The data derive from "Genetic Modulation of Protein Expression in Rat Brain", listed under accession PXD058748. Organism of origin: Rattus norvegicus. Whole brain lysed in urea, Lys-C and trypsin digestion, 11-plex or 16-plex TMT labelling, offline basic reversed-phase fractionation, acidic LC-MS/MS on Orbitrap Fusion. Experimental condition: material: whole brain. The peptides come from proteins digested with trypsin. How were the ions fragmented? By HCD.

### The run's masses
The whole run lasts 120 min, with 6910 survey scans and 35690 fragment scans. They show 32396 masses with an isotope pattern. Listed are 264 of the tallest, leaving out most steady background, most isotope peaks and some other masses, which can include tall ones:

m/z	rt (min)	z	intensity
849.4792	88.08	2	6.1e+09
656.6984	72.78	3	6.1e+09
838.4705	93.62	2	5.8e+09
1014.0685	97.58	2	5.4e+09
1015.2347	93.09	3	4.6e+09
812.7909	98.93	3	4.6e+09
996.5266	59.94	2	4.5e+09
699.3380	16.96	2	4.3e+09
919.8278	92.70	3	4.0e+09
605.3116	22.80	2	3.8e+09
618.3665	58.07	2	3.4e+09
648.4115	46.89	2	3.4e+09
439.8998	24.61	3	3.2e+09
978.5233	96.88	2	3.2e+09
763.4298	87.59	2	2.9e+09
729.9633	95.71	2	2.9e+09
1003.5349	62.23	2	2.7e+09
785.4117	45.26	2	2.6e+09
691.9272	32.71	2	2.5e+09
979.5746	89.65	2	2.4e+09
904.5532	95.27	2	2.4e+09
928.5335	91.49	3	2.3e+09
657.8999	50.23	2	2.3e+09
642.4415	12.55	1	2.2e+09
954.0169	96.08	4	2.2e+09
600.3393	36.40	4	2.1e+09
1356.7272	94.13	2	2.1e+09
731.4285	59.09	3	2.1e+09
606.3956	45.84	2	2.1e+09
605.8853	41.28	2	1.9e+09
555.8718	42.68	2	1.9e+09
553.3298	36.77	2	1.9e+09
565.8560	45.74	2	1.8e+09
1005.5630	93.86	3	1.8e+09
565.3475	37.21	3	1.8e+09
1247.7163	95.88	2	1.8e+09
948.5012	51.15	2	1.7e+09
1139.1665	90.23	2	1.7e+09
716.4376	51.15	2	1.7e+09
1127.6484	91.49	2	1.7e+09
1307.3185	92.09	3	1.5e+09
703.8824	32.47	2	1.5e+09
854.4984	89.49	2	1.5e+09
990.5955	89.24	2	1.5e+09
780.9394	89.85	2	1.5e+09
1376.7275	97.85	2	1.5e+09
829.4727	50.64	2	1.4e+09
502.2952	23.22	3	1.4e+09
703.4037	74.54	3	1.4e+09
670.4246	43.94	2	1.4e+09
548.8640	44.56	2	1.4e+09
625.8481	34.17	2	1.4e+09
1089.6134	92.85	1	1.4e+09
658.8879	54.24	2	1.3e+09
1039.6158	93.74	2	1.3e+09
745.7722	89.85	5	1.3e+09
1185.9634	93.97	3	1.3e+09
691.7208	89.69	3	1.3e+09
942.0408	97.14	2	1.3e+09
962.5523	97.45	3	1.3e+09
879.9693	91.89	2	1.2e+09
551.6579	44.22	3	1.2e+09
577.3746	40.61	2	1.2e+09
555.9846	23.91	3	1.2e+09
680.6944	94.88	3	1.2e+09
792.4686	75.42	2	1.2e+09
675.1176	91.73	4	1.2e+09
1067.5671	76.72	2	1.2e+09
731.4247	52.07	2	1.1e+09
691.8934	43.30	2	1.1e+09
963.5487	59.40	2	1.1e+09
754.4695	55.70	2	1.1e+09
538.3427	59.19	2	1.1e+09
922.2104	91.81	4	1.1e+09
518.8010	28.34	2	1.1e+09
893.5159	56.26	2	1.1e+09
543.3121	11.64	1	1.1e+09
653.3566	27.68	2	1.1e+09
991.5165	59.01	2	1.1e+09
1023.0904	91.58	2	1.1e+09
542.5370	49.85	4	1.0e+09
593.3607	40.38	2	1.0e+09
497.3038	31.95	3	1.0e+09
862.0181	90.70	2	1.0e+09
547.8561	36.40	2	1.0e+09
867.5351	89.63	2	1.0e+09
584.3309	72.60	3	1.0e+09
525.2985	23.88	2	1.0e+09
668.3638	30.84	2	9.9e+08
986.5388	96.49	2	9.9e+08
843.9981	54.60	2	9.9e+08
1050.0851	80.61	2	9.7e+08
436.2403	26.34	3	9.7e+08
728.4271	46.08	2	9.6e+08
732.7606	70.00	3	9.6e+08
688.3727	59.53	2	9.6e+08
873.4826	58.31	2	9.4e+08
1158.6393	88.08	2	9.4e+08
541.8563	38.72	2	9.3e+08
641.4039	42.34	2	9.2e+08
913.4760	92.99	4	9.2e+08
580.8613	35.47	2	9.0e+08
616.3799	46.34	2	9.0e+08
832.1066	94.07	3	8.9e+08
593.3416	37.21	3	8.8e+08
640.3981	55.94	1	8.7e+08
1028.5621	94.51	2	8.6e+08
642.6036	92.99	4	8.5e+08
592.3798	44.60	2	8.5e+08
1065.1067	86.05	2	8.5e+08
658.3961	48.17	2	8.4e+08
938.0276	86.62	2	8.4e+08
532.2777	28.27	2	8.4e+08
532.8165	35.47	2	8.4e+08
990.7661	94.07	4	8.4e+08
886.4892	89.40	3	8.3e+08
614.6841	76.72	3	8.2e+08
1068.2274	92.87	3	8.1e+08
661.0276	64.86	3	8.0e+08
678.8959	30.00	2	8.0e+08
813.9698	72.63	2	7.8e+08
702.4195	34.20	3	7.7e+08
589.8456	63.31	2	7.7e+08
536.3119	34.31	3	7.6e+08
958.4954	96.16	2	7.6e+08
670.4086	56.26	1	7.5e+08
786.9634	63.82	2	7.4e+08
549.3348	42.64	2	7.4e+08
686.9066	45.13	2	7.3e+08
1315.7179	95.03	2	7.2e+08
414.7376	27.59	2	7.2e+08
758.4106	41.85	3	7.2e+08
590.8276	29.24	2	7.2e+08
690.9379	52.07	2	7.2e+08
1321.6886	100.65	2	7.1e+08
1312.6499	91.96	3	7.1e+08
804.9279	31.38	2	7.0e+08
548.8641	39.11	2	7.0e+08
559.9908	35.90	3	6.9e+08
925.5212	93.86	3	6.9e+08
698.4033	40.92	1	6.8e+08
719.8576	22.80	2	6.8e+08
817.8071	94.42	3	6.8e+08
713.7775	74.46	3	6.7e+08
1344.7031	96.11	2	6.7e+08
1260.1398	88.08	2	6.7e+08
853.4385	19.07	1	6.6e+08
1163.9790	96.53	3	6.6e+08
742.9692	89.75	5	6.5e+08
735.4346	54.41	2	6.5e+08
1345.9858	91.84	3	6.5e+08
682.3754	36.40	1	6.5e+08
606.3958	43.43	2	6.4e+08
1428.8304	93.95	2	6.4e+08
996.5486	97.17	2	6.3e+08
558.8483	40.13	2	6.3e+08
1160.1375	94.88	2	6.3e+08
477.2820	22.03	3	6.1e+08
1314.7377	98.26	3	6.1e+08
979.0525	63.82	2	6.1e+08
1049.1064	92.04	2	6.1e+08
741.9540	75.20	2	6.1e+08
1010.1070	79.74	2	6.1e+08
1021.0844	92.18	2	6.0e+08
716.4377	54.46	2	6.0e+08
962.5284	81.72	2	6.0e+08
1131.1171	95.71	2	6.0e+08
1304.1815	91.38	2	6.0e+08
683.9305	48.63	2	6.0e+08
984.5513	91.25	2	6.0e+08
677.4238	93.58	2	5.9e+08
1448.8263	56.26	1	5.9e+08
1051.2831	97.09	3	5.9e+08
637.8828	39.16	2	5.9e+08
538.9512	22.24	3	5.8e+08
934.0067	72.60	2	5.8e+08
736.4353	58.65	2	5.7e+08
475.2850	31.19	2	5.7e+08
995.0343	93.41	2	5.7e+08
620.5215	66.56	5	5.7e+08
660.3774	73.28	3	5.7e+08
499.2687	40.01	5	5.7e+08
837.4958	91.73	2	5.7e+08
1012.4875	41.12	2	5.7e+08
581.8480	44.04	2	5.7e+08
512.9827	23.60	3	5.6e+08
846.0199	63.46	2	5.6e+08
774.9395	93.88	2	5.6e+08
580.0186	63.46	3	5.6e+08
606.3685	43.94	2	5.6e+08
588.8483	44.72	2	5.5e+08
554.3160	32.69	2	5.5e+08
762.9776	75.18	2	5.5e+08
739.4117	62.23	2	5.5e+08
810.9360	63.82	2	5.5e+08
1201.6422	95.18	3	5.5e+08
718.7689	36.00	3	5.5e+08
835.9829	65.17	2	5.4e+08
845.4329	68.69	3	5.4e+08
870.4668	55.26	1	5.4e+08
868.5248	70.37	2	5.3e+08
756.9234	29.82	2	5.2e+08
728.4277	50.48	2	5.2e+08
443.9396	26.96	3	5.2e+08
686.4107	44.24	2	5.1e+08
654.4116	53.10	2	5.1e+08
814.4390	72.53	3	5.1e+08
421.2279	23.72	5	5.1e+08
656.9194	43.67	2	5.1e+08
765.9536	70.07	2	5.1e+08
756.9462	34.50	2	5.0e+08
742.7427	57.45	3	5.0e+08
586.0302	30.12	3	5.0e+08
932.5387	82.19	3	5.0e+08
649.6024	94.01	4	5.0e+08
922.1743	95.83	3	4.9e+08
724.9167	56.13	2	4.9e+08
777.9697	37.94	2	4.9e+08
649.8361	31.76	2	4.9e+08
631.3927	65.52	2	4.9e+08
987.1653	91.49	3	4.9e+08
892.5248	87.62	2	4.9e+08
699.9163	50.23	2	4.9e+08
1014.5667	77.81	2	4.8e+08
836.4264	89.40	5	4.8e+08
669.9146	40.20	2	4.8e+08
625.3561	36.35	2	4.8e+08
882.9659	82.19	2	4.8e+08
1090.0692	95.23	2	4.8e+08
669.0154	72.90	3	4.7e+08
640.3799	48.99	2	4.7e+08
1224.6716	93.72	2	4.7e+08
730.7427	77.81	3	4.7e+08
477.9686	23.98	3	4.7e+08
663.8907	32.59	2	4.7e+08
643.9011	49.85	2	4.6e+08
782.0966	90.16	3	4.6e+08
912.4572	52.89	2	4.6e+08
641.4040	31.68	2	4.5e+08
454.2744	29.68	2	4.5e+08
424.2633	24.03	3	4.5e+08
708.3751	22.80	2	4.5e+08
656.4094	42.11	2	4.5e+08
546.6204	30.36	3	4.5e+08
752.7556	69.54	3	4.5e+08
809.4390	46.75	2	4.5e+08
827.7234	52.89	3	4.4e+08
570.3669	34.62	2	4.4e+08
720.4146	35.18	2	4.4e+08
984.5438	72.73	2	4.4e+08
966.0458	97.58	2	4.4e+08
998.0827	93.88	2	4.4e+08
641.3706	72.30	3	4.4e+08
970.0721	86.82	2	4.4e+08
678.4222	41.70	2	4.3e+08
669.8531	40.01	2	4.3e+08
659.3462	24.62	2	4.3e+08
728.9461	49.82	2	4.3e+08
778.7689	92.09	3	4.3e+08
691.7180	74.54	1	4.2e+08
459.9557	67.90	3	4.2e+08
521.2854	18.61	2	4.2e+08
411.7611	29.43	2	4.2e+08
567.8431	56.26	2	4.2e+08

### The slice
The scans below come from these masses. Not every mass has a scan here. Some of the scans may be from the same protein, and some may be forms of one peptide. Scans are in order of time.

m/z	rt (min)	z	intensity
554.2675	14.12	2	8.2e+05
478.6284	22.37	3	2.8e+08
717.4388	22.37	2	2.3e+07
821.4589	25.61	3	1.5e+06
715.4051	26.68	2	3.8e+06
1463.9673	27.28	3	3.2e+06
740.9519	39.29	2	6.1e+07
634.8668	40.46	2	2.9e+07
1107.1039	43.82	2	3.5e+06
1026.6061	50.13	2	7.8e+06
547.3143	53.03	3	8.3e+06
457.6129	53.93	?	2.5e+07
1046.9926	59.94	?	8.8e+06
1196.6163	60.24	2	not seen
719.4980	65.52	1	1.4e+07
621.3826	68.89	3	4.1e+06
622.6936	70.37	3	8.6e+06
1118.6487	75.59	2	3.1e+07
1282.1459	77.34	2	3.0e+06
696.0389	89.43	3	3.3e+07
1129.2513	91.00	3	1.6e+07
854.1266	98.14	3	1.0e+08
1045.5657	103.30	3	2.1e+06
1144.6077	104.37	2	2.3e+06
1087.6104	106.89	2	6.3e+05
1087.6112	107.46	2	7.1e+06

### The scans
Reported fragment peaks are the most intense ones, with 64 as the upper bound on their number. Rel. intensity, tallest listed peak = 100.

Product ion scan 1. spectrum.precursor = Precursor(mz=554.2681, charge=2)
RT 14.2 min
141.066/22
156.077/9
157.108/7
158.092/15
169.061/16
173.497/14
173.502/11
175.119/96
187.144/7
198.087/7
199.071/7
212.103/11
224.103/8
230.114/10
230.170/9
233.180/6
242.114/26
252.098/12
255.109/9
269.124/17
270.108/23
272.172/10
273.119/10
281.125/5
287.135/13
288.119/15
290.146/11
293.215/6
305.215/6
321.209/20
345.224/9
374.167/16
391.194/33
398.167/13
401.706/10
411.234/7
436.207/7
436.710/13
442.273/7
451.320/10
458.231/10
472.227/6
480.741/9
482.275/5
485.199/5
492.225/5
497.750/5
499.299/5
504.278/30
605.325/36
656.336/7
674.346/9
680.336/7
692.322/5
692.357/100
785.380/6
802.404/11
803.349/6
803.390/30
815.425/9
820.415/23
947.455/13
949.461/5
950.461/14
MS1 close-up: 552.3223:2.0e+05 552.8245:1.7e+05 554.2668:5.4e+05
Top hit: (ac)-SGTQSTITDR
Confidence: fairly high, 95%
Source protein: Rho guanine nucleotide exchange factor 12 (Arhgef12, Q5BMA6)
Matched peaks: 157.108 = y_1-H2O, 158.092 = y_1-NH3, 169.061 = b_2-H2O, 175.119 = y_1, 212.103 = TQ-H2O internal, 230.114 = TQ internal, 269.124 = GTQ-H2O internal, 270.108 = b_3-H2O, 273.119 = y_2-NH3, 287.135 = GTQ internal, 288.119 = b_3, 290.146 = y_2, 374.167 = y_3-NH3, 391.194 = y_3, 398.167 = b_4-H2O, 401.706 = y_7-H2O++, 480.741 = y_9-H2O++, 485.199 = b_5-H2O, 504.278 = y_4, 605.325 = y_5, 674.346 = y_6-H2O, 692.357 = y_6, 802.404 = y_7-H2O, 803.390 = y_7-NH3, 820.415 = y_7

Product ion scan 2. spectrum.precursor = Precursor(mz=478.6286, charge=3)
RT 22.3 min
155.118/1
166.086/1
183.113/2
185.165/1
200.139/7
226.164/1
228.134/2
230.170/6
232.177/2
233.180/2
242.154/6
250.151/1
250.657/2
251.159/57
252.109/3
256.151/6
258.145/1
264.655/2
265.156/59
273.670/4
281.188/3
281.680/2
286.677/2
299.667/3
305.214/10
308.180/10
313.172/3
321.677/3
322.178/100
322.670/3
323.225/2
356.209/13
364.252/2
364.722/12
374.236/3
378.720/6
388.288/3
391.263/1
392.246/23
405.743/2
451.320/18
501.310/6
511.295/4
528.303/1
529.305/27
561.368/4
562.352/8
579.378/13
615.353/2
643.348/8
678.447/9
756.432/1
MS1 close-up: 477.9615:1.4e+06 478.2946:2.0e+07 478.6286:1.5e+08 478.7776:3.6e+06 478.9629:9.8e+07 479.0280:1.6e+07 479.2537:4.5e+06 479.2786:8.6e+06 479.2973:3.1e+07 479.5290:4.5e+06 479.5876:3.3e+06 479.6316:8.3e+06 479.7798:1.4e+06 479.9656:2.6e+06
Top hit: (tmtpro)-SHNIVQK(tmtpro)
Confidence: high, 99%
Source protein: Inositol 1,4,5-trisphosphate-gated calcium channel ITPR1 (Itpr1, P29994)
Matched peaks: 200.139 = NI-CO internal, 226.164 = y_1++, 228.134 = NI internal, 252.109 = HN internal, 256.151 = b_2-H2O++, 265.156 = b_2++, 281.680 = y_2-NH3++, 305.214 = intact tag, 313.172 = b_3-H2O++, 322.178 = b_3++, 364.252 = a_1, 378.720 = b_4++, 392.246 = b_1, 451.320 = y_1, 501.310 = a_2, 511.295 = b_2-H2O, 529.305 = b_2, 561.368 = y_2-H2O, 562.352 = y_2-NH3, 579.378 = y_2, 615.353 = a_3, 643.348 = b_3, 678.447 = y_3, 756.432 = b_4

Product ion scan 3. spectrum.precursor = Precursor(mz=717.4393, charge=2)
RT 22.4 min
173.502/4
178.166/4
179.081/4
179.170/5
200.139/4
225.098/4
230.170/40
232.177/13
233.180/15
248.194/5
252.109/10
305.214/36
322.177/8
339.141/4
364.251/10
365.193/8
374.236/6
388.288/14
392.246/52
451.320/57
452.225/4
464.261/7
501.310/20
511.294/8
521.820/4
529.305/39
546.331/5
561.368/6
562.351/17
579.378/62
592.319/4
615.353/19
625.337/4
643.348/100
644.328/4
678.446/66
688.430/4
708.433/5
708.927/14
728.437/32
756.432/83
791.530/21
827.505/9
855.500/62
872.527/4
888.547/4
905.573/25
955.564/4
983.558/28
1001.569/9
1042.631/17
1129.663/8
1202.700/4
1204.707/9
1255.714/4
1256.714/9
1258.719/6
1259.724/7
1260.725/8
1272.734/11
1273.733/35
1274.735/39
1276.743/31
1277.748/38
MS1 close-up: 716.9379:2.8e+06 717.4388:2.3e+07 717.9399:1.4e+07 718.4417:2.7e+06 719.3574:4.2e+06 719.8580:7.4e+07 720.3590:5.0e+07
The same neutral mass as scan 2, in a different charge state and at about the same time. Recurring here: scan 2's b_1, b_2, b_3, b_4, y_1, y_2 and y_3.
Top hit: (tmtpro)-SHNIVQK(tmtpro)
Confidence: high, 99%
Source protein: Inositol 1,4,5-trisphosphate-gated calcium channel ITPR1 (Itpr1, P29994)
Matched peaks: 252.109 = HN internal, 305.214 = intact tag, 364.251 = a_1, 365.193 = HNI internal, 392.246 = b_1, 451.320 = y_1, 464.261 = HNIV internal, 501.310 = a_2, 511.294 = b_2-H2O, 521.820 = y_6++, 529.305 = b_2, 561.368 = y_2-H2O, 562.351 = y_2-NH3, 579.378 = y_2, 615.353 = a_3, 625.337 = b_3-H2O, 643.348 = b_3, 678.446 = y_3, 708.433 = precursor-H2O++, 708.927 = precursor-NH3++, 728.437 = a_4, 756.432 = b_4, 791.530 = y_4, 827.505 = a_5, 855.500 = b_5, 888.547 = y_5-NH3, 905.573 = y_5, 955.564 = a_6, 983.558 = b_6, 1042.631 = y_6

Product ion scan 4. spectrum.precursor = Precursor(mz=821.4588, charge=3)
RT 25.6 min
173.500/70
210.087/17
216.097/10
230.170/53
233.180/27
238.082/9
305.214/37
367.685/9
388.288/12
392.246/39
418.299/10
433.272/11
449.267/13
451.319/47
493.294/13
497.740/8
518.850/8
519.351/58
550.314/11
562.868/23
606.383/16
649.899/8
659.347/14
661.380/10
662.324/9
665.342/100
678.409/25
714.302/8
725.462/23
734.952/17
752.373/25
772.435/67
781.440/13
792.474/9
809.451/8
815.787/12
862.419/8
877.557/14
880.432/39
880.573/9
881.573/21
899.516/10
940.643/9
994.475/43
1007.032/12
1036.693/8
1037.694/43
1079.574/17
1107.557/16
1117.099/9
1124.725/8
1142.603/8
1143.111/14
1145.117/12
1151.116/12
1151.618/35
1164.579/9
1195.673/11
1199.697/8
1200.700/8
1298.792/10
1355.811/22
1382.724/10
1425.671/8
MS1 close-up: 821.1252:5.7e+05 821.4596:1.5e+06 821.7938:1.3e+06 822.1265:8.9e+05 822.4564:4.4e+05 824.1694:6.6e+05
Top hit: (tmtpro)-STGDSQNLGSSSPGK(tmtpro)K(tmtpro)
Confidence: high, 99%
Source protein: Growth arrest-specific protein 7 (Gas7, A0A8I5ZM72)
Matched peaks: 216.097 = SQ internal, 305.214 = intact tag, 392.246 = b_1, 451.319 = y_1, 493.294 = b_2, 519.351 = y_4++, 550.314 = b_3, 562.868 = y_5++, 606.383 = y_6++, 649.899 = y_7++, 665.342 = b_4, 678.409 = y_8++, 734.952 = y_9++, 752.373 = b_5, 815.787 = precursor-NH3+++, 862.419 = b_6-H2O, 880.432 = b_6, 899.516 = y_12++, 940.643 = y_3, 994.475 = b_7, 1037.694 = y_4, 1107.557 = b_8, 1124.725 = y_5, 1164.579 = b_9, 1298.792 = y_7, 1355.811 = y_8, 1425.671 = b_12

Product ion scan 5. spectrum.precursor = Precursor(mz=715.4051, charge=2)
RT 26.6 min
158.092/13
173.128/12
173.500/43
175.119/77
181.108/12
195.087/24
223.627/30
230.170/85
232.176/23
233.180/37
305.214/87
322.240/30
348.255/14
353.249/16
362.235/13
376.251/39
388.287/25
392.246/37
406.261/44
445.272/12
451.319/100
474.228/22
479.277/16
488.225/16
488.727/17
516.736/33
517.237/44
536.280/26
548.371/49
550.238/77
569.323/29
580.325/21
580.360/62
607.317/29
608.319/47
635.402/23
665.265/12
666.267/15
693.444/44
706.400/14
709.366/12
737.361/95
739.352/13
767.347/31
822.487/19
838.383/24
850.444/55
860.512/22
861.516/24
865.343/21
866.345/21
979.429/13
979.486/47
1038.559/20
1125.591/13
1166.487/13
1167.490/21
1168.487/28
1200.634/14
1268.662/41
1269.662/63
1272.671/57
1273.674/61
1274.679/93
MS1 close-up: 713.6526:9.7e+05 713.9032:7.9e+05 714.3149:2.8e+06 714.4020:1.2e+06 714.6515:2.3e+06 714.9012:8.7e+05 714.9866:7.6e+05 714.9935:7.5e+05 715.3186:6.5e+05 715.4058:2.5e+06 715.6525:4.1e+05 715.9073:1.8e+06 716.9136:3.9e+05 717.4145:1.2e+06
Top hit: (tmtpro)-SSEEIEK(tmtpro)
Confidence: fairly high, 85%
Also possible: (tmtpro)-SSEELEK(tmtpro) (very low, 10%)
Source protein: Glycerol kinase (Gk, Q63060)
Matched peaks (best match): 305.214 = intact tag, 392.246 = b_1, 451.319 = y_1, 479.277 = b_2, 580.325 = a_3, 580.360 = y_2, 608.319 = b_3, 693.444 = y_3, 706.400 = precursor-H2O++, 709.366 = a_4, 737.361 = b_4, 822.487 = y_4, 850.444 = b_5, 979.486 = b_6, 1038.559 = y_6

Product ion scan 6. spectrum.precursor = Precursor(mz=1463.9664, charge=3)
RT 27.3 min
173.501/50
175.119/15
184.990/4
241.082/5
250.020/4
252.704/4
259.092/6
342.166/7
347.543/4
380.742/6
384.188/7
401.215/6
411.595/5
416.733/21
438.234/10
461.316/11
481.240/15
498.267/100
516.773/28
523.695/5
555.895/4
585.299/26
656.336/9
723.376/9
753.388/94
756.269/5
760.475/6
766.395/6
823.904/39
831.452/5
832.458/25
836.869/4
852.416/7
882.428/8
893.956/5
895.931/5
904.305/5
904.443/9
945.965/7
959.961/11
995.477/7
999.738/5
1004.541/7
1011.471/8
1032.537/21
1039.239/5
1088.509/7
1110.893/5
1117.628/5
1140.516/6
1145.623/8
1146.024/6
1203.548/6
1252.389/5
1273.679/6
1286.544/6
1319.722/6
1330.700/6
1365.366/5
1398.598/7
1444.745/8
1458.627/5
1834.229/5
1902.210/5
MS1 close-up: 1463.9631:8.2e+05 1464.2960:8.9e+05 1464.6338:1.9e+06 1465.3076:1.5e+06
Top hit: (tmtpro)-RQQDAEIQGNSDGSQAGEDNAEEEEEEEEEPASPPER
Confidence: high, 99%
Source protein: Ephexin-1 (Ngef, Q5BKC9)
Matched peaks: 175.119 = y_1, 241.082 = EE-H2O internal, 259.092 = EE internal, 384.188 = y_3-NH3, 401.215 = y_3, 416.733 = b_4++, 461.316 = b_1, 481.240 = y_4-NH3, 498.267 = y_4, 516.773 = b_6++, 585.299 = y_5, 656.336 = y_6, 753.388 = y_7, 766.395 = b_11++, 823.904 = b_12++, 832.458 = b_4, 852.416 = b_13++, 882.428 = y_8, 895.931 = b_14++, 959.961 = b_15++, 995.477 = b_16++, 1004.541 = a_6, 1011.471 = y_9, 1032.537 = b_6, 1088.509 = b_18++, 1117.628 = a_7, 1140.516 = y_10, 1145.623 = b_7, 1146.024 = b_19++, 1273.679 = b_8, 1330.700 = b_9, 1398.598 = y_12, 1444.745 = b_10

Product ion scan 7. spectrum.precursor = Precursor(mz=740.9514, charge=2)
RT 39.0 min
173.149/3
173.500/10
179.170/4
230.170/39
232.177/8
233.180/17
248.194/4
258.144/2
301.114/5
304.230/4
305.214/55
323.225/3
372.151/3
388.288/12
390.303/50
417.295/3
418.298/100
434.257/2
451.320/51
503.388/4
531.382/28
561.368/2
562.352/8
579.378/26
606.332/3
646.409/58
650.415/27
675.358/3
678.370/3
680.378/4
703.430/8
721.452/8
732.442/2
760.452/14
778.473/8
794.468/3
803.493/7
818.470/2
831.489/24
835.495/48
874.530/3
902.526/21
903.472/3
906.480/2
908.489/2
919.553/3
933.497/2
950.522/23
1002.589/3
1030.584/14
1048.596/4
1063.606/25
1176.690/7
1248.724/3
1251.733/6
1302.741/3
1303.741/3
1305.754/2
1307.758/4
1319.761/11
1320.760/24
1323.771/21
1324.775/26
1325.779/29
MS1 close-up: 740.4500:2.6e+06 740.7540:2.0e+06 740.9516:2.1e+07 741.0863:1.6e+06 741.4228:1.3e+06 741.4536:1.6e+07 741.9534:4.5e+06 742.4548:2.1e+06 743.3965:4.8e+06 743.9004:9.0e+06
Top hit: (tmtpro)-IIDGGAAQK(tmtpro)
Confidence: high, 99%
Source protein: Isoform 7 of Disks large homolog 2 (Dlg2, Q63622-7) (or a close relative)
Matched peaks: 301.114 = DGGA internal, 305.214 = intact tag, 390.303 = a_1, 418.298 = b_1, 451.320 = y_1, 503.388 = a_2, 531.382 = b_2, 561.368 = y_2-H2O, 562.352 = y_2-NH3, 579.378 = y_2, 646.409 = b_3, 650.415 = y_3, 703.430 = b_4, 721.452 = y_4, 732.442 = precursor-NH3++, 760.452 = b_5, 778.473 = y_5, 803.493 = a_6, 818.470 = y_6-NH3, 831.489 = b_6, 835.495 = y_6, 874.530 = a_7, 902.526 = b_7, 933.497 = y_7-NH3, 950.522 = y_7, 1002.589 = a_8, 1030.584 = b_8, 1063.606 = y_8

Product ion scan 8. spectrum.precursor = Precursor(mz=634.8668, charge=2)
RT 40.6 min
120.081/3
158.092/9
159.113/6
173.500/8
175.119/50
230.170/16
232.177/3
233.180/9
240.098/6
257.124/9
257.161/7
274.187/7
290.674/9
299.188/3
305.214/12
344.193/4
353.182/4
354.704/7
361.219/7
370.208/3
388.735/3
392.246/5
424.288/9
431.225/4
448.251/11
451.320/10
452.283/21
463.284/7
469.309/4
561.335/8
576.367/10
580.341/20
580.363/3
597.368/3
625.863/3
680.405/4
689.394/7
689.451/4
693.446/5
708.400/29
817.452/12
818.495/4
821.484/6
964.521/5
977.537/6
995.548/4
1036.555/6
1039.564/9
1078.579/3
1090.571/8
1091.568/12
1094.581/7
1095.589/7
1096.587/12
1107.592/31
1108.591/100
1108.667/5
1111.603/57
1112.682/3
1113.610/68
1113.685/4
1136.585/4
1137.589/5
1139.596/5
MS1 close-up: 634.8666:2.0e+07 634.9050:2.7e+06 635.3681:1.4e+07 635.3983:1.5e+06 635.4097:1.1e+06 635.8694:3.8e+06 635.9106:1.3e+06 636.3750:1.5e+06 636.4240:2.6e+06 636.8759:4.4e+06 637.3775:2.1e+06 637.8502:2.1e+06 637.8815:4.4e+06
Top hit: (tmtpro)-FQQISSVR
Confidence: high, 99%
Source protein: Synaptogyrin 3 (Syngr3, D4ABK1)
Matched peaks: 120.081 = immonium F, 158.092 = y_1-NH3, 175.119 = y_1, 257.161 = y_2-NH3, 274.187 = y_2, 305.214 = intact tag, 344.193 = y_3-NH3, 361.219 = y_3, 370.208 = QQI internal, 424.288 = a_1, 431.225 = y_4-NH3, 448.251 = y_4, 452.283 = b_1, 561.335 = y_5, 580.341 = b_2, 625.863 = precursor-H2O++, 680.405 = a_3, 689.394 = y_6, 708.400 = b_3, 817.452 = y_7, 821.484 = b_4, 977.537 = b_6-H2O, 995.548 = b_6

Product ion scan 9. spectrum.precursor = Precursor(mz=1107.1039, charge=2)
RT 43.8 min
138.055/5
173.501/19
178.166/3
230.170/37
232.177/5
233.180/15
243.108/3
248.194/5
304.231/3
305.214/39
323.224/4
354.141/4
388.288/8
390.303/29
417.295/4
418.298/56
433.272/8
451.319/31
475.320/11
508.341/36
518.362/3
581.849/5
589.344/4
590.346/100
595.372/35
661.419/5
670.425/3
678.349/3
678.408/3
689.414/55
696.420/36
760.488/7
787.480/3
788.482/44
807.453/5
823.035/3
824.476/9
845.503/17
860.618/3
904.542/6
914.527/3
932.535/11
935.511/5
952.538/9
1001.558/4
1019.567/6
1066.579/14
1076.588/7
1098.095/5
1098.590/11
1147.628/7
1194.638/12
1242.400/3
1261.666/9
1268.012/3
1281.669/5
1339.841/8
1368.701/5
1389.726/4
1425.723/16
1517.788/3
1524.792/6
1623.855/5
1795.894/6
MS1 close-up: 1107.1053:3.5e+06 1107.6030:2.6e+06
Top hit: (tmtpro)-IGDVVGSSGANQQTSGK(tmtpro)
Confidence: high, 99%
Source protein: Phospholipase A-2-activating protein (Plaa, P54319)
Matched peaks: 243.108 = NQ internal, 305.214 = intact tag, 390.303 = a_1, 418.298 = b_1, 451.319 = y_1, 475.320 = b_2, 508.341 = y_2, 590.346 = b_3, 595.372 = y_3, 661.419 = a_4, 678.408 = y_4-H2O, 689.414 = b_4, 696.420 = y_4, 760.488 = a_5, 788.482 = b_5, 807.453 = y_5-NH3, 824.476 = y_5, 845.503 = b_6, 904.542 = a_7, 914.527 = b_7-H2O, 932.535 = b_7, 935.511 = y_6-NH3, 952.538 = y_6, 1001.558 = b_8-H2O, 1019.567 = b_8, 1066.579 = y_7, 1076.588 = b_9, 1098.095 = precursor-H2O++, 1098.590 = precursor-NH3++, 1147.628 = b_10, 1194.638 = y_9, 1261.666 = b_11, 1281.669 = y_10, 1368.701 = y_11, 1389.726 = b_12, 1425.723 = y_12, 1517.788 = b_13, 1524.792 = y_13, 1623.855 = y_14, 1795.894 = y_16

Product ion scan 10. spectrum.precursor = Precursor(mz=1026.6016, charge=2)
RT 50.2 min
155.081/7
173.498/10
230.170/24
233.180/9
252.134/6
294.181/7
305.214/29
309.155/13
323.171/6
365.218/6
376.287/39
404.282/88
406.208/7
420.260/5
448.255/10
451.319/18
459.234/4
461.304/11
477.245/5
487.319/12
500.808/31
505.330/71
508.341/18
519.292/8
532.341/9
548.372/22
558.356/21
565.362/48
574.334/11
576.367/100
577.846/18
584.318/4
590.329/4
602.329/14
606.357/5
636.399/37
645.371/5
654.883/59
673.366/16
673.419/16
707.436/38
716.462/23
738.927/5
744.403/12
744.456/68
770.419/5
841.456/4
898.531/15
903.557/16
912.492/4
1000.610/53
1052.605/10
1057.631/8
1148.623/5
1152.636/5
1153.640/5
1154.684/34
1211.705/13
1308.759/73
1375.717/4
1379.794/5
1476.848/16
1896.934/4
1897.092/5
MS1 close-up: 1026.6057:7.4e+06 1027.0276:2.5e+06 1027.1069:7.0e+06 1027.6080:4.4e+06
Top hit: (tmtpro)-VTAPAPGPGPPVAAGGK(tmtpro)
Confidence: fairly high, 90%
Source protein: ubiquitinyl hydrolase 1 (Usp31, D3ZU27)
Matched peaks: 155.081 = PG internal, 252.134 = PGP internal, 294.181 = PPV internal, 305.214 = intact tag, 309.155 = PGPG internal, 323.171 = PAPG internal, 365.218 = PPVA internal, 376.287 = a_1, 404.282 = b_1, 406.208 = PGPGP internal, 448.255 = PGPPV internal, 451.319 = y_1, 477.245 = PAPGPG internal, 487.319 = b_2-H2O, 500.808 = y_8++, 505.330 = b_2, 508.341 = y_2, 519.292 = PGPPVA internal, 548.372 = a_3, 558.356 = b_3-H2O, 565.362 = y_3, 576.367 = b_3, 577.846 = y_10++, 606.357 = y_11++, 636.399 = y_4, 654.883 = y_12++, 673.419 = b_4, 707.436 = y_5, 716.462 = a_5, 738.927 = y_14++, 744.456 = b_5, 898.531 = b_7, 903.557 = y_7, 1000.610 = y_8, 1052.605 = b_9, 1057.631 = y_9, 1154.684 = y_10, 1211.705 = y_11, 1308.759 = y_12, 1379.794 = y_13, 1476.848 = y_14

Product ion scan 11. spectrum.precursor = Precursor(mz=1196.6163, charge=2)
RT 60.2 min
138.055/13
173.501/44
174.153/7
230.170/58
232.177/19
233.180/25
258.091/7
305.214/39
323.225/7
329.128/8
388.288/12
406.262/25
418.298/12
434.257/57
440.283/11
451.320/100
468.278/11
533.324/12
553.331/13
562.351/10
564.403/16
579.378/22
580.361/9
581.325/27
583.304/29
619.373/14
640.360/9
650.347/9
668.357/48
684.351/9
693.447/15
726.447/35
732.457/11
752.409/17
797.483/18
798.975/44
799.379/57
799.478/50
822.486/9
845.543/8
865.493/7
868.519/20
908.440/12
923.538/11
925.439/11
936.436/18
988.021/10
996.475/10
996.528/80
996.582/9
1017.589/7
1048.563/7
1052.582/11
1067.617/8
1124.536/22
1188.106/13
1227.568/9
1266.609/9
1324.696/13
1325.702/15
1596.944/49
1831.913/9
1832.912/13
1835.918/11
Top hit: (tmtpro)-YDTDHSGFIETEELK(tmtpro)
Confidence: high, 99%
Source protein: Calbindin (Calb1, P07171)
Matched peaks: 305.214 = intact tag, 440.283 = a_1, 451.320 = y_1, 468.278 = b_1, 564.403 = y_2, 583.304 = b_2, 684.351 = b_3, 693.447 = y_3, 799.379 = b_4, 822.486 = y_4, 908.440 = a_5, 923.538 = y_5, 936.436 = b_5, 1052.582 = y_6, 1188.106 = precursor-NH3++, 1227.568 = b_8

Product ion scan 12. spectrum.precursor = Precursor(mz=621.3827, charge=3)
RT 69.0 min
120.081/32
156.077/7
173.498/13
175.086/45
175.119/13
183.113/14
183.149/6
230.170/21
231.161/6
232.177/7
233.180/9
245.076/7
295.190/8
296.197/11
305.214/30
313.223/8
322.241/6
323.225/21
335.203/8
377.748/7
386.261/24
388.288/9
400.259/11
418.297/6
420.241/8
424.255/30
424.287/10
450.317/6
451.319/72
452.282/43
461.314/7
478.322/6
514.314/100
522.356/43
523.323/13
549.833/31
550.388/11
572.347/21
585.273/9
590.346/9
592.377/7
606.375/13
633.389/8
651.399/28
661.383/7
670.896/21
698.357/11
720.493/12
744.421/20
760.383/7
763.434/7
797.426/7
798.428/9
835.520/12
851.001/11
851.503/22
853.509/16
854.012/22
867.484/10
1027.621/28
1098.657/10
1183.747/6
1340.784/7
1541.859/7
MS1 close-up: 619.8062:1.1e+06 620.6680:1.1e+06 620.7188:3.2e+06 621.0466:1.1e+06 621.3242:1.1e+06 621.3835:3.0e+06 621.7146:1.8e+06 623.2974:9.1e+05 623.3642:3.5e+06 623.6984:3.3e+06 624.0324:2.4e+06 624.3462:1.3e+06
Top hit: (tmtpro)-RQPILDAIEAK(tmtpro)
Confidence: high, 99%
Source protein: non-specific serine/threonine protein kinase (Stk4, A0A8I5Y708)
Matched peaks: 231.161 = b_1++, 295.190 = b_2++, 305.214 = intact tag, 335.203 = b_3-NH3++, 400.259 = b_4++, 451.319 = y_1, 461.314 = b_1, 514.314 = b_6++, 522.356 = y_2, 549.833 = b_7++, 572.347 = b_2-NH3, 606.375 = b_8++, 633.389 = y_3-H2O, 651.399 = y_3, 670.896 = b_9++, 835.520 = y_5, 1027.621 = b_6, 1098.657 = b_7, 1340.784 = b_9

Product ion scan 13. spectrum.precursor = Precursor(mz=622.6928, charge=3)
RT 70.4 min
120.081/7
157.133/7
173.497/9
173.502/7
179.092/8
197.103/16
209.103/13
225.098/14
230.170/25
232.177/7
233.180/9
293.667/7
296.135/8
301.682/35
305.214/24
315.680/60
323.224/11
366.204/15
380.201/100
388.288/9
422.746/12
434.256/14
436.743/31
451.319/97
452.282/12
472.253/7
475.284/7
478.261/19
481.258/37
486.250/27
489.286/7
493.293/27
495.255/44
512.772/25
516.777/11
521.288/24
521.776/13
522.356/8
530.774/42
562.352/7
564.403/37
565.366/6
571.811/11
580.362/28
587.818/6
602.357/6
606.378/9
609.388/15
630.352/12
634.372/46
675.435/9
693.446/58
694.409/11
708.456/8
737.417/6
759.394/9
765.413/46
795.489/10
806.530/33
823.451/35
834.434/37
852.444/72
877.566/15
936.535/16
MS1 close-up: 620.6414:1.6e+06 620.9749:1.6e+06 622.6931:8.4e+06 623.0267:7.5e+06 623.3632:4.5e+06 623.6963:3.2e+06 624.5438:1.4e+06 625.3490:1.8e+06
Top hit: (tmtpro)-ESLMSHAIELK(tmtpro)
Confidence: high, 99%
Source protein: Phospholipase A-2-activating protein (Plaa, P54319)
Matched peaks: 197.103 = SH-CO internal, 209.103 = HA internal, 225.098 = SH internal, 296.135 = SHA internal, 305.214 = intact tag, 434.256 = b_1, 451.319 = y_1, 486.250 = b_6-H2O++, 493.293 = a_2, 495.255 = b_6++, 521.288 = b_2, 530.774 = b_7++, 564.403 = y_2, 606.378 = a_3, 634.372 = b_3, 675.435 = y_3-H2O, 693.446 = y_3, 737.417 = a_4, 765.413 = b_4, 806.530 = y_4, 834.434 = b_5-H2O, 852.444 = b_5, 877.566 = y_5

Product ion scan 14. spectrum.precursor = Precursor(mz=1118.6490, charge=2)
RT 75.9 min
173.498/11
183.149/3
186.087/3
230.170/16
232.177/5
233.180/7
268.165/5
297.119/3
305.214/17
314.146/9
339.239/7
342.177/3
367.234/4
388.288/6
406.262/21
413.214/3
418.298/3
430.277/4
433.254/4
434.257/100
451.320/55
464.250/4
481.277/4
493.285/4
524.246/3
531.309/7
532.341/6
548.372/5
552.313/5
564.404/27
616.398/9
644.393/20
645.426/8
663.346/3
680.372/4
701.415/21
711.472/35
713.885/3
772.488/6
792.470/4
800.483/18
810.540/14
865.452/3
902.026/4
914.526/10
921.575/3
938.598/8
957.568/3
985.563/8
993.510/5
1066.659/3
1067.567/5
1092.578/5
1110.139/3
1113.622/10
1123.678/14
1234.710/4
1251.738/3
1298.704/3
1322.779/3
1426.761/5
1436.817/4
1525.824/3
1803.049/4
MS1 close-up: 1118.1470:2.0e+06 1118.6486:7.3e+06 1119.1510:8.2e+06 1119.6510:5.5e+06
Top hit: (tmtpro)-EPLGVNAQGQQVFLK(tmtpro)
Confidence: high, 99%
Source protein: Cytoplasmic aconitate hydratase (Aco1, Q63270)
Matched peaks: 186.087 = NA internal, 268.165 = PLG internal, 305.214 = intact tag, 314.146 = NAQ internal, 342.177 = GVNA internal, 367.234 = PLGV internal, 406.262 = a_1, 413.214 = VNAQ internal, 434.257 = b_1, 451.320 = y_1, 481.277 = PLGVN internal, 531.309 = b_2, 552.313 = PLGVNA internal, 564.404 = y_2, 616.398 = a_3, 644.393 = b_3, 701.415 = b_4, 711.472 = y_3, 772.488 = a_5, 800.483 = b_5, 810.540 = y_4, 902.026 = y_14++, 914.526 = b_6, 921.575 = y_5-NH3, 938.598 = y_5, 957.568 = a_7, 985.563 = b_7, 1066.659 = y_6, 1110.139 = precursor-NH3++, 1113.622 = b_8, 1123.678 = y_7, 1234.710 = y_8-NH3, 1251.738 = y_8, 1298.704 = b_10, 1322.779 = y_9, 1426.761 = b_11, 1436.817 = y_10, 1525.824 = b_12, 1803.049 = y_14

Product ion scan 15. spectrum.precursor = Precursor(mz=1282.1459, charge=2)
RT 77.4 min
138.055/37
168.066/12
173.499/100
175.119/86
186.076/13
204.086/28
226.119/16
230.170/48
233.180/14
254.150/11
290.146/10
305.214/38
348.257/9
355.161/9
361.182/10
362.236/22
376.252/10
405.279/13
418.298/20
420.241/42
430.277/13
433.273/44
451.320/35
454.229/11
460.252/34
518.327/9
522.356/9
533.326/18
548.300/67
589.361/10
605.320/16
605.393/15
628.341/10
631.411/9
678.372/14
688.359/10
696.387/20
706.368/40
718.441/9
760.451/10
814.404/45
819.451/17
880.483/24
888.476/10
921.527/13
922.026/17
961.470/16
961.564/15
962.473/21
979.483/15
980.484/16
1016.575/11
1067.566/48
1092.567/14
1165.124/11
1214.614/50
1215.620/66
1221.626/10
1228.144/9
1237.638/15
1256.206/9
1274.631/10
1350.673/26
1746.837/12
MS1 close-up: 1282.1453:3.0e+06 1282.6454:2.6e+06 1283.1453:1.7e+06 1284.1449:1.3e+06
Top hit: (tmtpro)-QDGTLC(cam)LQEPGVFPQEVADR
Confidence: high, 99%
Source protein: Zyg-11 family member B, cell cycle regulator (Zyg11b, F1M8P2)
Matched peaks: 175.119 = y_1, 254.150 = PGV internal, 290.146 = y_2, 305.214 = intact tag, 355.161 = QEP internal, 361.182 = y_3, 405.279 = a_1, 433.273 = b_1, 454.229 = PQEV internal, 460.252 = y_4, 548.300 = b_2, 605.320 = b_3, 678.372 = a_4, 688.359 = b_4-H2O, 706.368 = b_4, 814.404 = y_7, 819.451 = b_5, 961.470 = y_8, 979.483 = b_6, 980.484 = b_6 13C, 1092.567 = b_7, 1214.614 = y_11, 1215.620 = y_11 13C

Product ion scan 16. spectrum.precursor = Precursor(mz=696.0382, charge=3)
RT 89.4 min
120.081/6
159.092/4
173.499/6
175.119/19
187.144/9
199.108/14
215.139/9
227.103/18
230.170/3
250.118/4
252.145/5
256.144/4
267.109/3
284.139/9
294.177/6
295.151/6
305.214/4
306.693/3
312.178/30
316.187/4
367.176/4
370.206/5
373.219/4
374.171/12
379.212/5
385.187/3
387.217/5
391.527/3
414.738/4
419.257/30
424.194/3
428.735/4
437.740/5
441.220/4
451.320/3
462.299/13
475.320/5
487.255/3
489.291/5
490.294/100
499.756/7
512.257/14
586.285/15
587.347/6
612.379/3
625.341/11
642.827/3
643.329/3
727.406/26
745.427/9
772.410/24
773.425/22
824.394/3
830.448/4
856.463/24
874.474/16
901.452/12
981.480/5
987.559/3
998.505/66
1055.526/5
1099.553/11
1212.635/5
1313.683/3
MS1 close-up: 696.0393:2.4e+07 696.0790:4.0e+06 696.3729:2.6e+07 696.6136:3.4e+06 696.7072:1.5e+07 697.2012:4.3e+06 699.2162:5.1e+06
Top hit: (tmtpro)-NAPWTLTPEFLAEHR
Confidence: high, 99%
Source protein: Choline-phosphate cytidylyltransferase A (Pcyt1a, P19836)
Matched peaks: 120.081 = immonium F, 159.092 = immonium W, 175.119 = y_1, 187.144 = TL-CO internal, 199.108 = TP internal, 215.139 = TL internal, 227.103 = PE internal, 256.144 = PW-CO internal, 267.109 = EH internal, 284.139 = PW internal, 295.151 = y_2-NH3, 305.214 = intact tag, 312.178 = y_2, 316.187 = TLT internal, 367.176 = PWT-H2O internal, 374.171 = PEF internal, 385.187 = PWT internal, 419.257 = b_1, 424.194 = y_3-NH3, 441.220 = y_3, 462.299 = a_2, 487.255 = PEFL internal, 490.294 = b_2, 499.756 = y_8++, 512.257 = y_4, 587.347 = b_3, 625.341 = y_5, 745.427 = a_4, 772.410 = y_6, 773.425 = b_4, 856.463 = b_5-H2O, 874.474 = b_5, 901.452 = y_7, 981.480 = y_8-NH3, 987.559 = b_6, 998.505 = y_8, 1099.553 = y_9, 1212.635 = y_10, 1313.683 = y_11

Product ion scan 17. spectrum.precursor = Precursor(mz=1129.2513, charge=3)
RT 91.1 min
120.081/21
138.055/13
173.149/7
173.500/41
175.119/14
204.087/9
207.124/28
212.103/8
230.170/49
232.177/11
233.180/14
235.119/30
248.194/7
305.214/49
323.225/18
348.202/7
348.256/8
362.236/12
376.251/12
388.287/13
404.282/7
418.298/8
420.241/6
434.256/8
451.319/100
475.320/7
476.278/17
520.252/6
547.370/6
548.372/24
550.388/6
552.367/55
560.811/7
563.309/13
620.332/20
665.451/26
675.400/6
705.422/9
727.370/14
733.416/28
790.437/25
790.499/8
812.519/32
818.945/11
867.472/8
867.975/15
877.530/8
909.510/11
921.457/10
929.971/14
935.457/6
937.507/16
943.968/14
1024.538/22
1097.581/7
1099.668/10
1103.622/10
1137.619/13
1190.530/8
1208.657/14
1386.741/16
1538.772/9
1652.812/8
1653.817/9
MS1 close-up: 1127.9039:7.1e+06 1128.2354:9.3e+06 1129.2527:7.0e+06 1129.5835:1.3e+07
Top hit: (tmtpro)-GNSGLGFSIAGGTDNPHIGDDSSIFITK(tmtpro)
Confidence: high, 99%
Source protein: Disks large homolog 1 (Dlg1, Q62696)
Matched peaks: 120.081 = immonium F, 207.124 = PH-CO internal, 212.103 = NP internal, 235.119 = PH internal, 305.214 = intact tag, 348.202 = PHI internal, 362.236 = b_1, 451.319 = y_1, 476.278 = b_2, 520.252 = PHIGD internal, 552.367 = y_2, 563.309 = b_3, 620.332 = b_4, 665.451 = y_3, 705.422 = a_5, 733.416 = b_5, 790.437 = b_6, 812.519 = y_4, 818.945 = y_12++, 867.472 = y_13++, 867.975 = y_13++ 13C, 909.510 = a_7, 935.457 = b_17-NH3++, 937.507 = b_7, 943.968 = b_17++, 1024.538 = b_8, 1099.668 = y_7, 1137.619 = b_9, 1208.657 = b_10, 1386.741 = y_10, 1538.772 = b_14, 1652.812 = b_15, 1653.817 = b_15 13C

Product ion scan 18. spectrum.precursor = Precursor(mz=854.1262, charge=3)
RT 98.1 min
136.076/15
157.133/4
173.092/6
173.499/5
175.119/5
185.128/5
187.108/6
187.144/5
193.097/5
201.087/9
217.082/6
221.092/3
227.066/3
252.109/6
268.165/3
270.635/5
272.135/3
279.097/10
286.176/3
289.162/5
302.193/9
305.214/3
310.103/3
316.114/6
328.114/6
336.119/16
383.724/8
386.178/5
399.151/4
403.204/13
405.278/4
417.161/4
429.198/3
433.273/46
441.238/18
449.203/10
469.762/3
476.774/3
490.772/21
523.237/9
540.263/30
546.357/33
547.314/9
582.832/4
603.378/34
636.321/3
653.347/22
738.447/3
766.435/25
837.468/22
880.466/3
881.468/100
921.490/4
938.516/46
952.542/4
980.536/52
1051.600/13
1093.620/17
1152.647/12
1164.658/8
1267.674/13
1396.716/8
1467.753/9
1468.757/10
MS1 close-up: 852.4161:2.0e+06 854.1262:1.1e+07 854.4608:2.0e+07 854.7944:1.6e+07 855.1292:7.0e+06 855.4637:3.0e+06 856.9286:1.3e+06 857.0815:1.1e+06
Top hit: (tmtpro)-QIGYDVLAEDTITALLHNNR
Confidence: high, 99%
Source protein: Inositol 1,4,5-trisphosphate-gated calcium channel ITPR1 (Itpr1, P29994)
Matched peaks: 136.076 = immonium Y, 157.133 = LA-CO internal, 173.092 = TA internal, 175.119 = y_1, 185.128 = LA internal, 193.097 = GY-CO internal, 201.087 = AE internal, 217.082 = DT internal, 221.092 = GY internal, 252.109 = HN internal, 268.165 = ITA-H2O internal, 270.635 = y_4++, 272.135 = y_2-NH3, 279.097 = YD internal, 286.176 = ITA internal, 289.162 = y_2, 305.214 = intact tag, 316.114 = AED internal, 336.119 = GYD internal, 383.724 = y_6++, 386.178 = y_3-NH3, 403.204 = y_3, 405.278 = a_1, 417.161 = AEDT internal, 429.198 = LAED internal, 433.273 = b_1, 449.203 = IGYD internal, 469.762 = y_8++, 523.237 = y_4-NH3, 540.263 = y_4, 546.357 = b_2, 603.378 = b_3, 636.321 = y_5-NH3, 653.347 = y_5, 738.447 = a_4, 766.435 = b_4, 837.468 = y_7, 881.468 = b_5, 921.490 = y_8-NH3, 938.516 = y_8, 952.542 = a_6, 980.536 = b_6, 1051.600 = y_9, 1093.620 = b_7, 1152.647 = y_10, 1164.658 = b_8, 1267.674 = y_11, 1396.716 = y_12, 1467.753 = y_13, 1468.757 = y_13 13C

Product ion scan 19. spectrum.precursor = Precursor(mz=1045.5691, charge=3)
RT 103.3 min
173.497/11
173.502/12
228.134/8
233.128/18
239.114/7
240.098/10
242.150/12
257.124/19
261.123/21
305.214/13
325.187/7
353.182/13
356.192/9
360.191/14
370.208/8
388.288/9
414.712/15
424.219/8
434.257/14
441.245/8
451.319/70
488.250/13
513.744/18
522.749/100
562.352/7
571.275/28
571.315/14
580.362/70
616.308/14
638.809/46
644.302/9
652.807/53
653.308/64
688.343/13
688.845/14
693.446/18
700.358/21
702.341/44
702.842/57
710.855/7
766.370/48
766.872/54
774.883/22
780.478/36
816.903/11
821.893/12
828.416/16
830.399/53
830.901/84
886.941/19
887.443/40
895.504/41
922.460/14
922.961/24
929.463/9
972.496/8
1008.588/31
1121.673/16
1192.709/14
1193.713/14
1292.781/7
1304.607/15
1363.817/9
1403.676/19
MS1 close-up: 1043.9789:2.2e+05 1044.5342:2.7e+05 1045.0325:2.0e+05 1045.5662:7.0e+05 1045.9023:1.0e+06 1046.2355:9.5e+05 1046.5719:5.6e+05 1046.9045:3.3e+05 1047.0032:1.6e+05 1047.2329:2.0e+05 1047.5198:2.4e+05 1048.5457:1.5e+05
Top hit: (tmtpro)-EHEQTDPYVQQIAVAILDSLEK(tmtpro)
Confidence: high, 99%
Source protein: Zyg-11 family member B, cell cycle regulator (Zyg11b, F1M8P2)
Matched peaks: 228.134 = VQ internal, 233.128 = PY-CO internal, 242.150 = QI internal, 257.124 = QQ internal, 261.123 = PY internal, 305.214 = intact tag, 356.192 = VQQ internal, 360.191 = PYV internal, 370.208 = QQI internal, 414.712 = b_4++, 434.257 = b_1, 441.245 = QQIA internal, 451.319 = y_1, 488.250 = PYVQ internal, 513.744 = b_6-H2O++, 522.749 = b_6++, 562.352 = y_2-H2O, 571.275 = b_7++, 571.315 = b_2, 580.362 = y_2, 616.308 = PYVQQ internal, 652.807 = b_8++, 653.308 = b_8++ 13C, 693.446 = y_3, 700.358 = b_3, 702.341 = b_9++, 702.842 = b_9++ 13C, 766.370 = b_10++, 766.872 = b_10++ 13C, 780.478 = y_4, 821.893 = b_11-NH3++, 828.416 = b_4, 830.399 = b_11++, 830.901 = b_11++ 13C, 886.941 = b_12++, 887.443 = b_12++ 13C, 895.504 = y_5, 922.460 = b_13++, 922.961 = b_13++ 13C, 929.463 = b_5, 1008.588 = y_6, 1121.673 = y_7, 1192.709 = y_8, 1193.713 = y_8 13C, 1304.607 = b_8, 1403.676 = b_9

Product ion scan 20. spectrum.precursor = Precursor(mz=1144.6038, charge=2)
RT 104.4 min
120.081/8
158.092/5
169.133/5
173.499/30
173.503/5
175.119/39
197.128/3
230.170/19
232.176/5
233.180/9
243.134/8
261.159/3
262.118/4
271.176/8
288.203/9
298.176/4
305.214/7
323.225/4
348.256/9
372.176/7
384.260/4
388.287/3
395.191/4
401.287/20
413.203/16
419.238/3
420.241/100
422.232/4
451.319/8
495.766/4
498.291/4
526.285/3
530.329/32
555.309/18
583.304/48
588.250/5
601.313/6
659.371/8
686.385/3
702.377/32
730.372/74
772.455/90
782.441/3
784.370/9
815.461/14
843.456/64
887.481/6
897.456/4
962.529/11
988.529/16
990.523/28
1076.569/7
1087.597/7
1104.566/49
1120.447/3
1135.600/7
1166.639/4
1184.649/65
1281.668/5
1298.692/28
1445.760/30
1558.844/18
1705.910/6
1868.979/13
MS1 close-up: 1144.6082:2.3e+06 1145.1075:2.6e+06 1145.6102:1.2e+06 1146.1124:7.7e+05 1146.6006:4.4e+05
Top hit: (tmtpro)-DYFLFNPVTDIEEIIR
Confidence: high, 99%
Source protein: Mitochondrial adenyl nucleotide antiporter SLC25A24 (Slc25a24, B1WC67)
Matched peaks: 120.081 = immonium F, 158.092 = y_1-NH3, 169.133 = PV-CO internal, 175.119 = y_1, 197.128 = PV internal, 243.134 = IE internal, 261.159 = FL internal, 262.118 = FN internal, 271.176 = y_2-NH3, 288.203 = y_2, 298.176 = PVT internal, 305.214 = intact tag, 372.176 = IEE internal, 384.260 = y_3-NH3, 401.287 = y_3, 413.203 = PVTD internal, 420.241 = b_1, 526.285 = PVTDI internal, 530.329 = y_4, 555.309 = a_2, 583.304 = b_2, 659.371 = y_5, 702.377 = a_3, 730.372 = b_3, 772.455 = y_6, 815.461 = a_4, 843.456 = b_4, 887.481 = y_7, 962.529 = a_5, 988.529 = y_8, 990.523 = b_5, 1076.569 = a_6, 1087.597 = y_9, 1104.566 = b_6, 1135.600 = precursor-H2O++, 1166.639 = y_10-H2O, 1184.649 = y_10, 1281.668 = y_11-NH3, 1298.692 = y_11, 1445.760 = y_12, 1558.844 = y_13, 1705.910 = y_14, 1868.979 = y_15

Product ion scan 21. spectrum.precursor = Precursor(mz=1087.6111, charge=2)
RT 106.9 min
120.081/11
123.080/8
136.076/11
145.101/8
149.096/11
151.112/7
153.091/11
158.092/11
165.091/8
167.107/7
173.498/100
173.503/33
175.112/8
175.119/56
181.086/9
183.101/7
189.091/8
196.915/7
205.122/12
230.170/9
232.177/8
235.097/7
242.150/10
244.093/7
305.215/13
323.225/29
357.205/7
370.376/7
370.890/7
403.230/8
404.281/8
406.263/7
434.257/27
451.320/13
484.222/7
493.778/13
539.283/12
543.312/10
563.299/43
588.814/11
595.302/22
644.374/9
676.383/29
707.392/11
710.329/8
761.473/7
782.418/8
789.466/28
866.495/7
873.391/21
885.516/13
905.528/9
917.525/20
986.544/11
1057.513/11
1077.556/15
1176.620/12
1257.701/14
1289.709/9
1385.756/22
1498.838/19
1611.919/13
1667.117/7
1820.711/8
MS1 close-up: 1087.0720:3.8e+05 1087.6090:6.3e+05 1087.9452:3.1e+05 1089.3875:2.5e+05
Top hit: (tmtpro)-EELLQC(cam)VLQLIQLDR
Confidence: high, 99%
Source protein: Branched-chain-amino-acid aminotransferase, cytosolic (Bcat1, P54690)
Matched peaks: 158.092 = y_1-NH3, 175.119 = y_1, 305.215 = intact tag, 403.230 = y_3, 406.263 = a_1, 434.257 = b_1, 563.299 = b_2, 644.374 = y_5, 676.383 = b_3, 761.473 = a_4, 789.466 = b_4, 885.516 = y_7, 917.525 = b_5, 1077.556 = b_6, 1176.620 = b_7, 1257.701 = y_10, 1289.709 = b_8, 1385.756 = y_11, 1498.838 = y_12, 1611.919 = y_13

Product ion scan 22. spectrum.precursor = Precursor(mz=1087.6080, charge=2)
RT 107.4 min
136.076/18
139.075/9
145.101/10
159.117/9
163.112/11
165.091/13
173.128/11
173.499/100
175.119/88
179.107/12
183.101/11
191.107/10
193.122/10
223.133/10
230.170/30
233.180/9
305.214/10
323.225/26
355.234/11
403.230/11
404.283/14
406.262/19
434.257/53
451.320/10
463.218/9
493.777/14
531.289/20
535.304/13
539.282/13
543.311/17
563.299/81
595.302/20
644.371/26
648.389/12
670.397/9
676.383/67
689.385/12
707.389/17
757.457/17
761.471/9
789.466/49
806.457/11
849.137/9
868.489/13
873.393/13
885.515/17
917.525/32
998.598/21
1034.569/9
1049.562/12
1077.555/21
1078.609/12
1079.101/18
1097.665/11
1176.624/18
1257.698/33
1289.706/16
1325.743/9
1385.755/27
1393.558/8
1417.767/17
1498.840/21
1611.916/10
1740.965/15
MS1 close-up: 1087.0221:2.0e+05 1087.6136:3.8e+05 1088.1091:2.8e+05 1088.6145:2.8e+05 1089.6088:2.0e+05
Same precursor as scan 21 and at about the same time. The peaks in common include scan 21's y_1, y_3, y_5, y_7, y_10, y_11, y_12 and y_13.
Top hit: (tmtpro)-EELLQC(cam)VLQLIQLDR
Confidence: high, 99%
Source protein: Branched-chain-amino-acid aminotransferase, cytosolic (Bcat1, P54690)
Matched peaks: 175.119 = y_1, 305.214 = intact tag, 355.234 = LLQ internal, 403.230 = y_3, 406.262 = a_1, 434.257 = b_1, 531.289 = y_4, 535.304 = a_2, 563.299 = b_2, 644.371 = y_5, 648.389 = a_3, 676.383 = b_3, 757.457 = y_6, 761.471 = a_4, 789.466 = b_4, 868.489 = y_7-NH3, 885.515 = y_7, 917.525 = b_5, 998.598 = y_8, 1049.562 = a_6, 1077.555 = b_6, 1078.609 = precursor-H2O++, 1079.101 = precursor-NH3++, 1097.665 = y_9, 1176.624 = b_7, 1257.698 = y_10, 1289.706 = b_8, 1385.755 = y_11, 1417.767 = b_9, 1498.840 = y_12, 1611.916 = y_13, 1740.965 = y_14

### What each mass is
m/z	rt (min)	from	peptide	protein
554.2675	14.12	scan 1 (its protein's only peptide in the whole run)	(ac)-SGTQSTITDR	Arhgef12 (rests on one peptide)
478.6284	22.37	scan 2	(tmtpro)-SHNIVQK(tmtpro)	Itpr1
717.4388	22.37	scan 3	(tmtpro)-SHNIVQK(tmtpro)	Itpr1
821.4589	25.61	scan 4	(tmtpro)-STGDSQNLGSSSPGK(tmtpro)K(tmtpro)	Gas7
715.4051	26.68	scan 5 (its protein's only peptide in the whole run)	(tmtpro)-SSEEIEK(tmtpro)	Gk (rests on one peptide)
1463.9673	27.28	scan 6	(tmtpro)-RQQDAEIQGNSDGSQAGEDNAEEEEEEEEEPASPPER	Ngef
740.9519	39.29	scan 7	(tmtpro)-IIDGGAAQK(tmtpro)	Dlg2 (or a close relative)
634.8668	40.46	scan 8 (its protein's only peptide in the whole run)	(tmtpro)-FQQISSVR	Syngr3 (rests on one peptide)
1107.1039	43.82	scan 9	(tmtpro)-IGDVVGSSGANQQTSGK(tmtpro)	Plaa
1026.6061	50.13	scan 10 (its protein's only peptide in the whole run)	(tmtpro)-VTAPAPGPGPPVAAGGK(tmtpro)	Usp31 (rests on one peptide)
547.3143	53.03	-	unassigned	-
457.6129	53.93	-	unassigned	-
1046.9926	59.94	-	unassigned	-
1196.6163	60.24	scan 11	(tmtpro)-YDTDHSGFIETEELK(tmtpro)	Calb1
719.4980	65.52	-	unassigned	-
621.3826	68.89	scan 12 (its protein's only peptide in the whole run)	(tmtpro)-RQPILDAIEAK(tmtpro)	Stk4 (rests on one peptide)
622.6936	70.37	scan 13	(tmtpro)-ESLMSHAIELK(tmtpro)	Plaa
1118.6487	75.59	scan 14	(tmtpro)-EPLGVNAQGQQVFLK(tmtpro)	Aco1
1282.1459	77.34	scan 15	(tmtpro)-QDGTLC(cam)LQEPGVFPQEVADR	Zyg11b
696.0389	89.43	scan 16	(tmtpro)-NAPWTLTPEFLAEHR	Pcyt1a
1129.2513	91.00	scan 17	(tmtpro)-GNSGLGFSIAGGTDNPHIGDDSSIFITK(tmtpro)	Dlg1
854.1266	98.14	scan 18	(tmtpro)-QIGYDVLAEDTITALLHNNR	Itpr1
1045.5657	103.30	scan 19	(tmtpro)-EHEQTDPYVQQIAVAILDSLEK(tmtpro)	Zyg11b
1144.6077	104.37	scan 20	(tmtpro)-DYFLFNPVTDIEEIIR	Slc25a24
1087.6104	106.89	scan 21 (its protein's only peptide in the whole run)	(tmtpro)-EELLQC(cam)VLQLIQLDR	Bcat1 (rests on one peptide)
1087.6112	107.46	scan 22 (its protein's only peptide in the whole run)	(tmtpro)-EELLQC(cam)VLQLIQLDR	Bcat1 (rests on one peptide)

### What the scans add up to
- Scans 2, 3 and 18: 2 peptides of Inositol 1,4,5-trisphosphate-gated calcium channel ITPR1 (Itpr1, P29994). These scans cover residues 584-603 and 1566-1572 of its 2750 residues.
- Scans 9 and 13: 2 peptides of Phospholipase A-2-activating protein (Plaa, P54319). These scans cover residues 377-393 and 681-691 of its 795 residues.
- Scans 15 and 19: 2 peptides of Zyg-11 family member B, cell cycle regulator (Zyg11b, F1M8P2). These scans cover residues 38-57 and 703-724 of its 744 residues.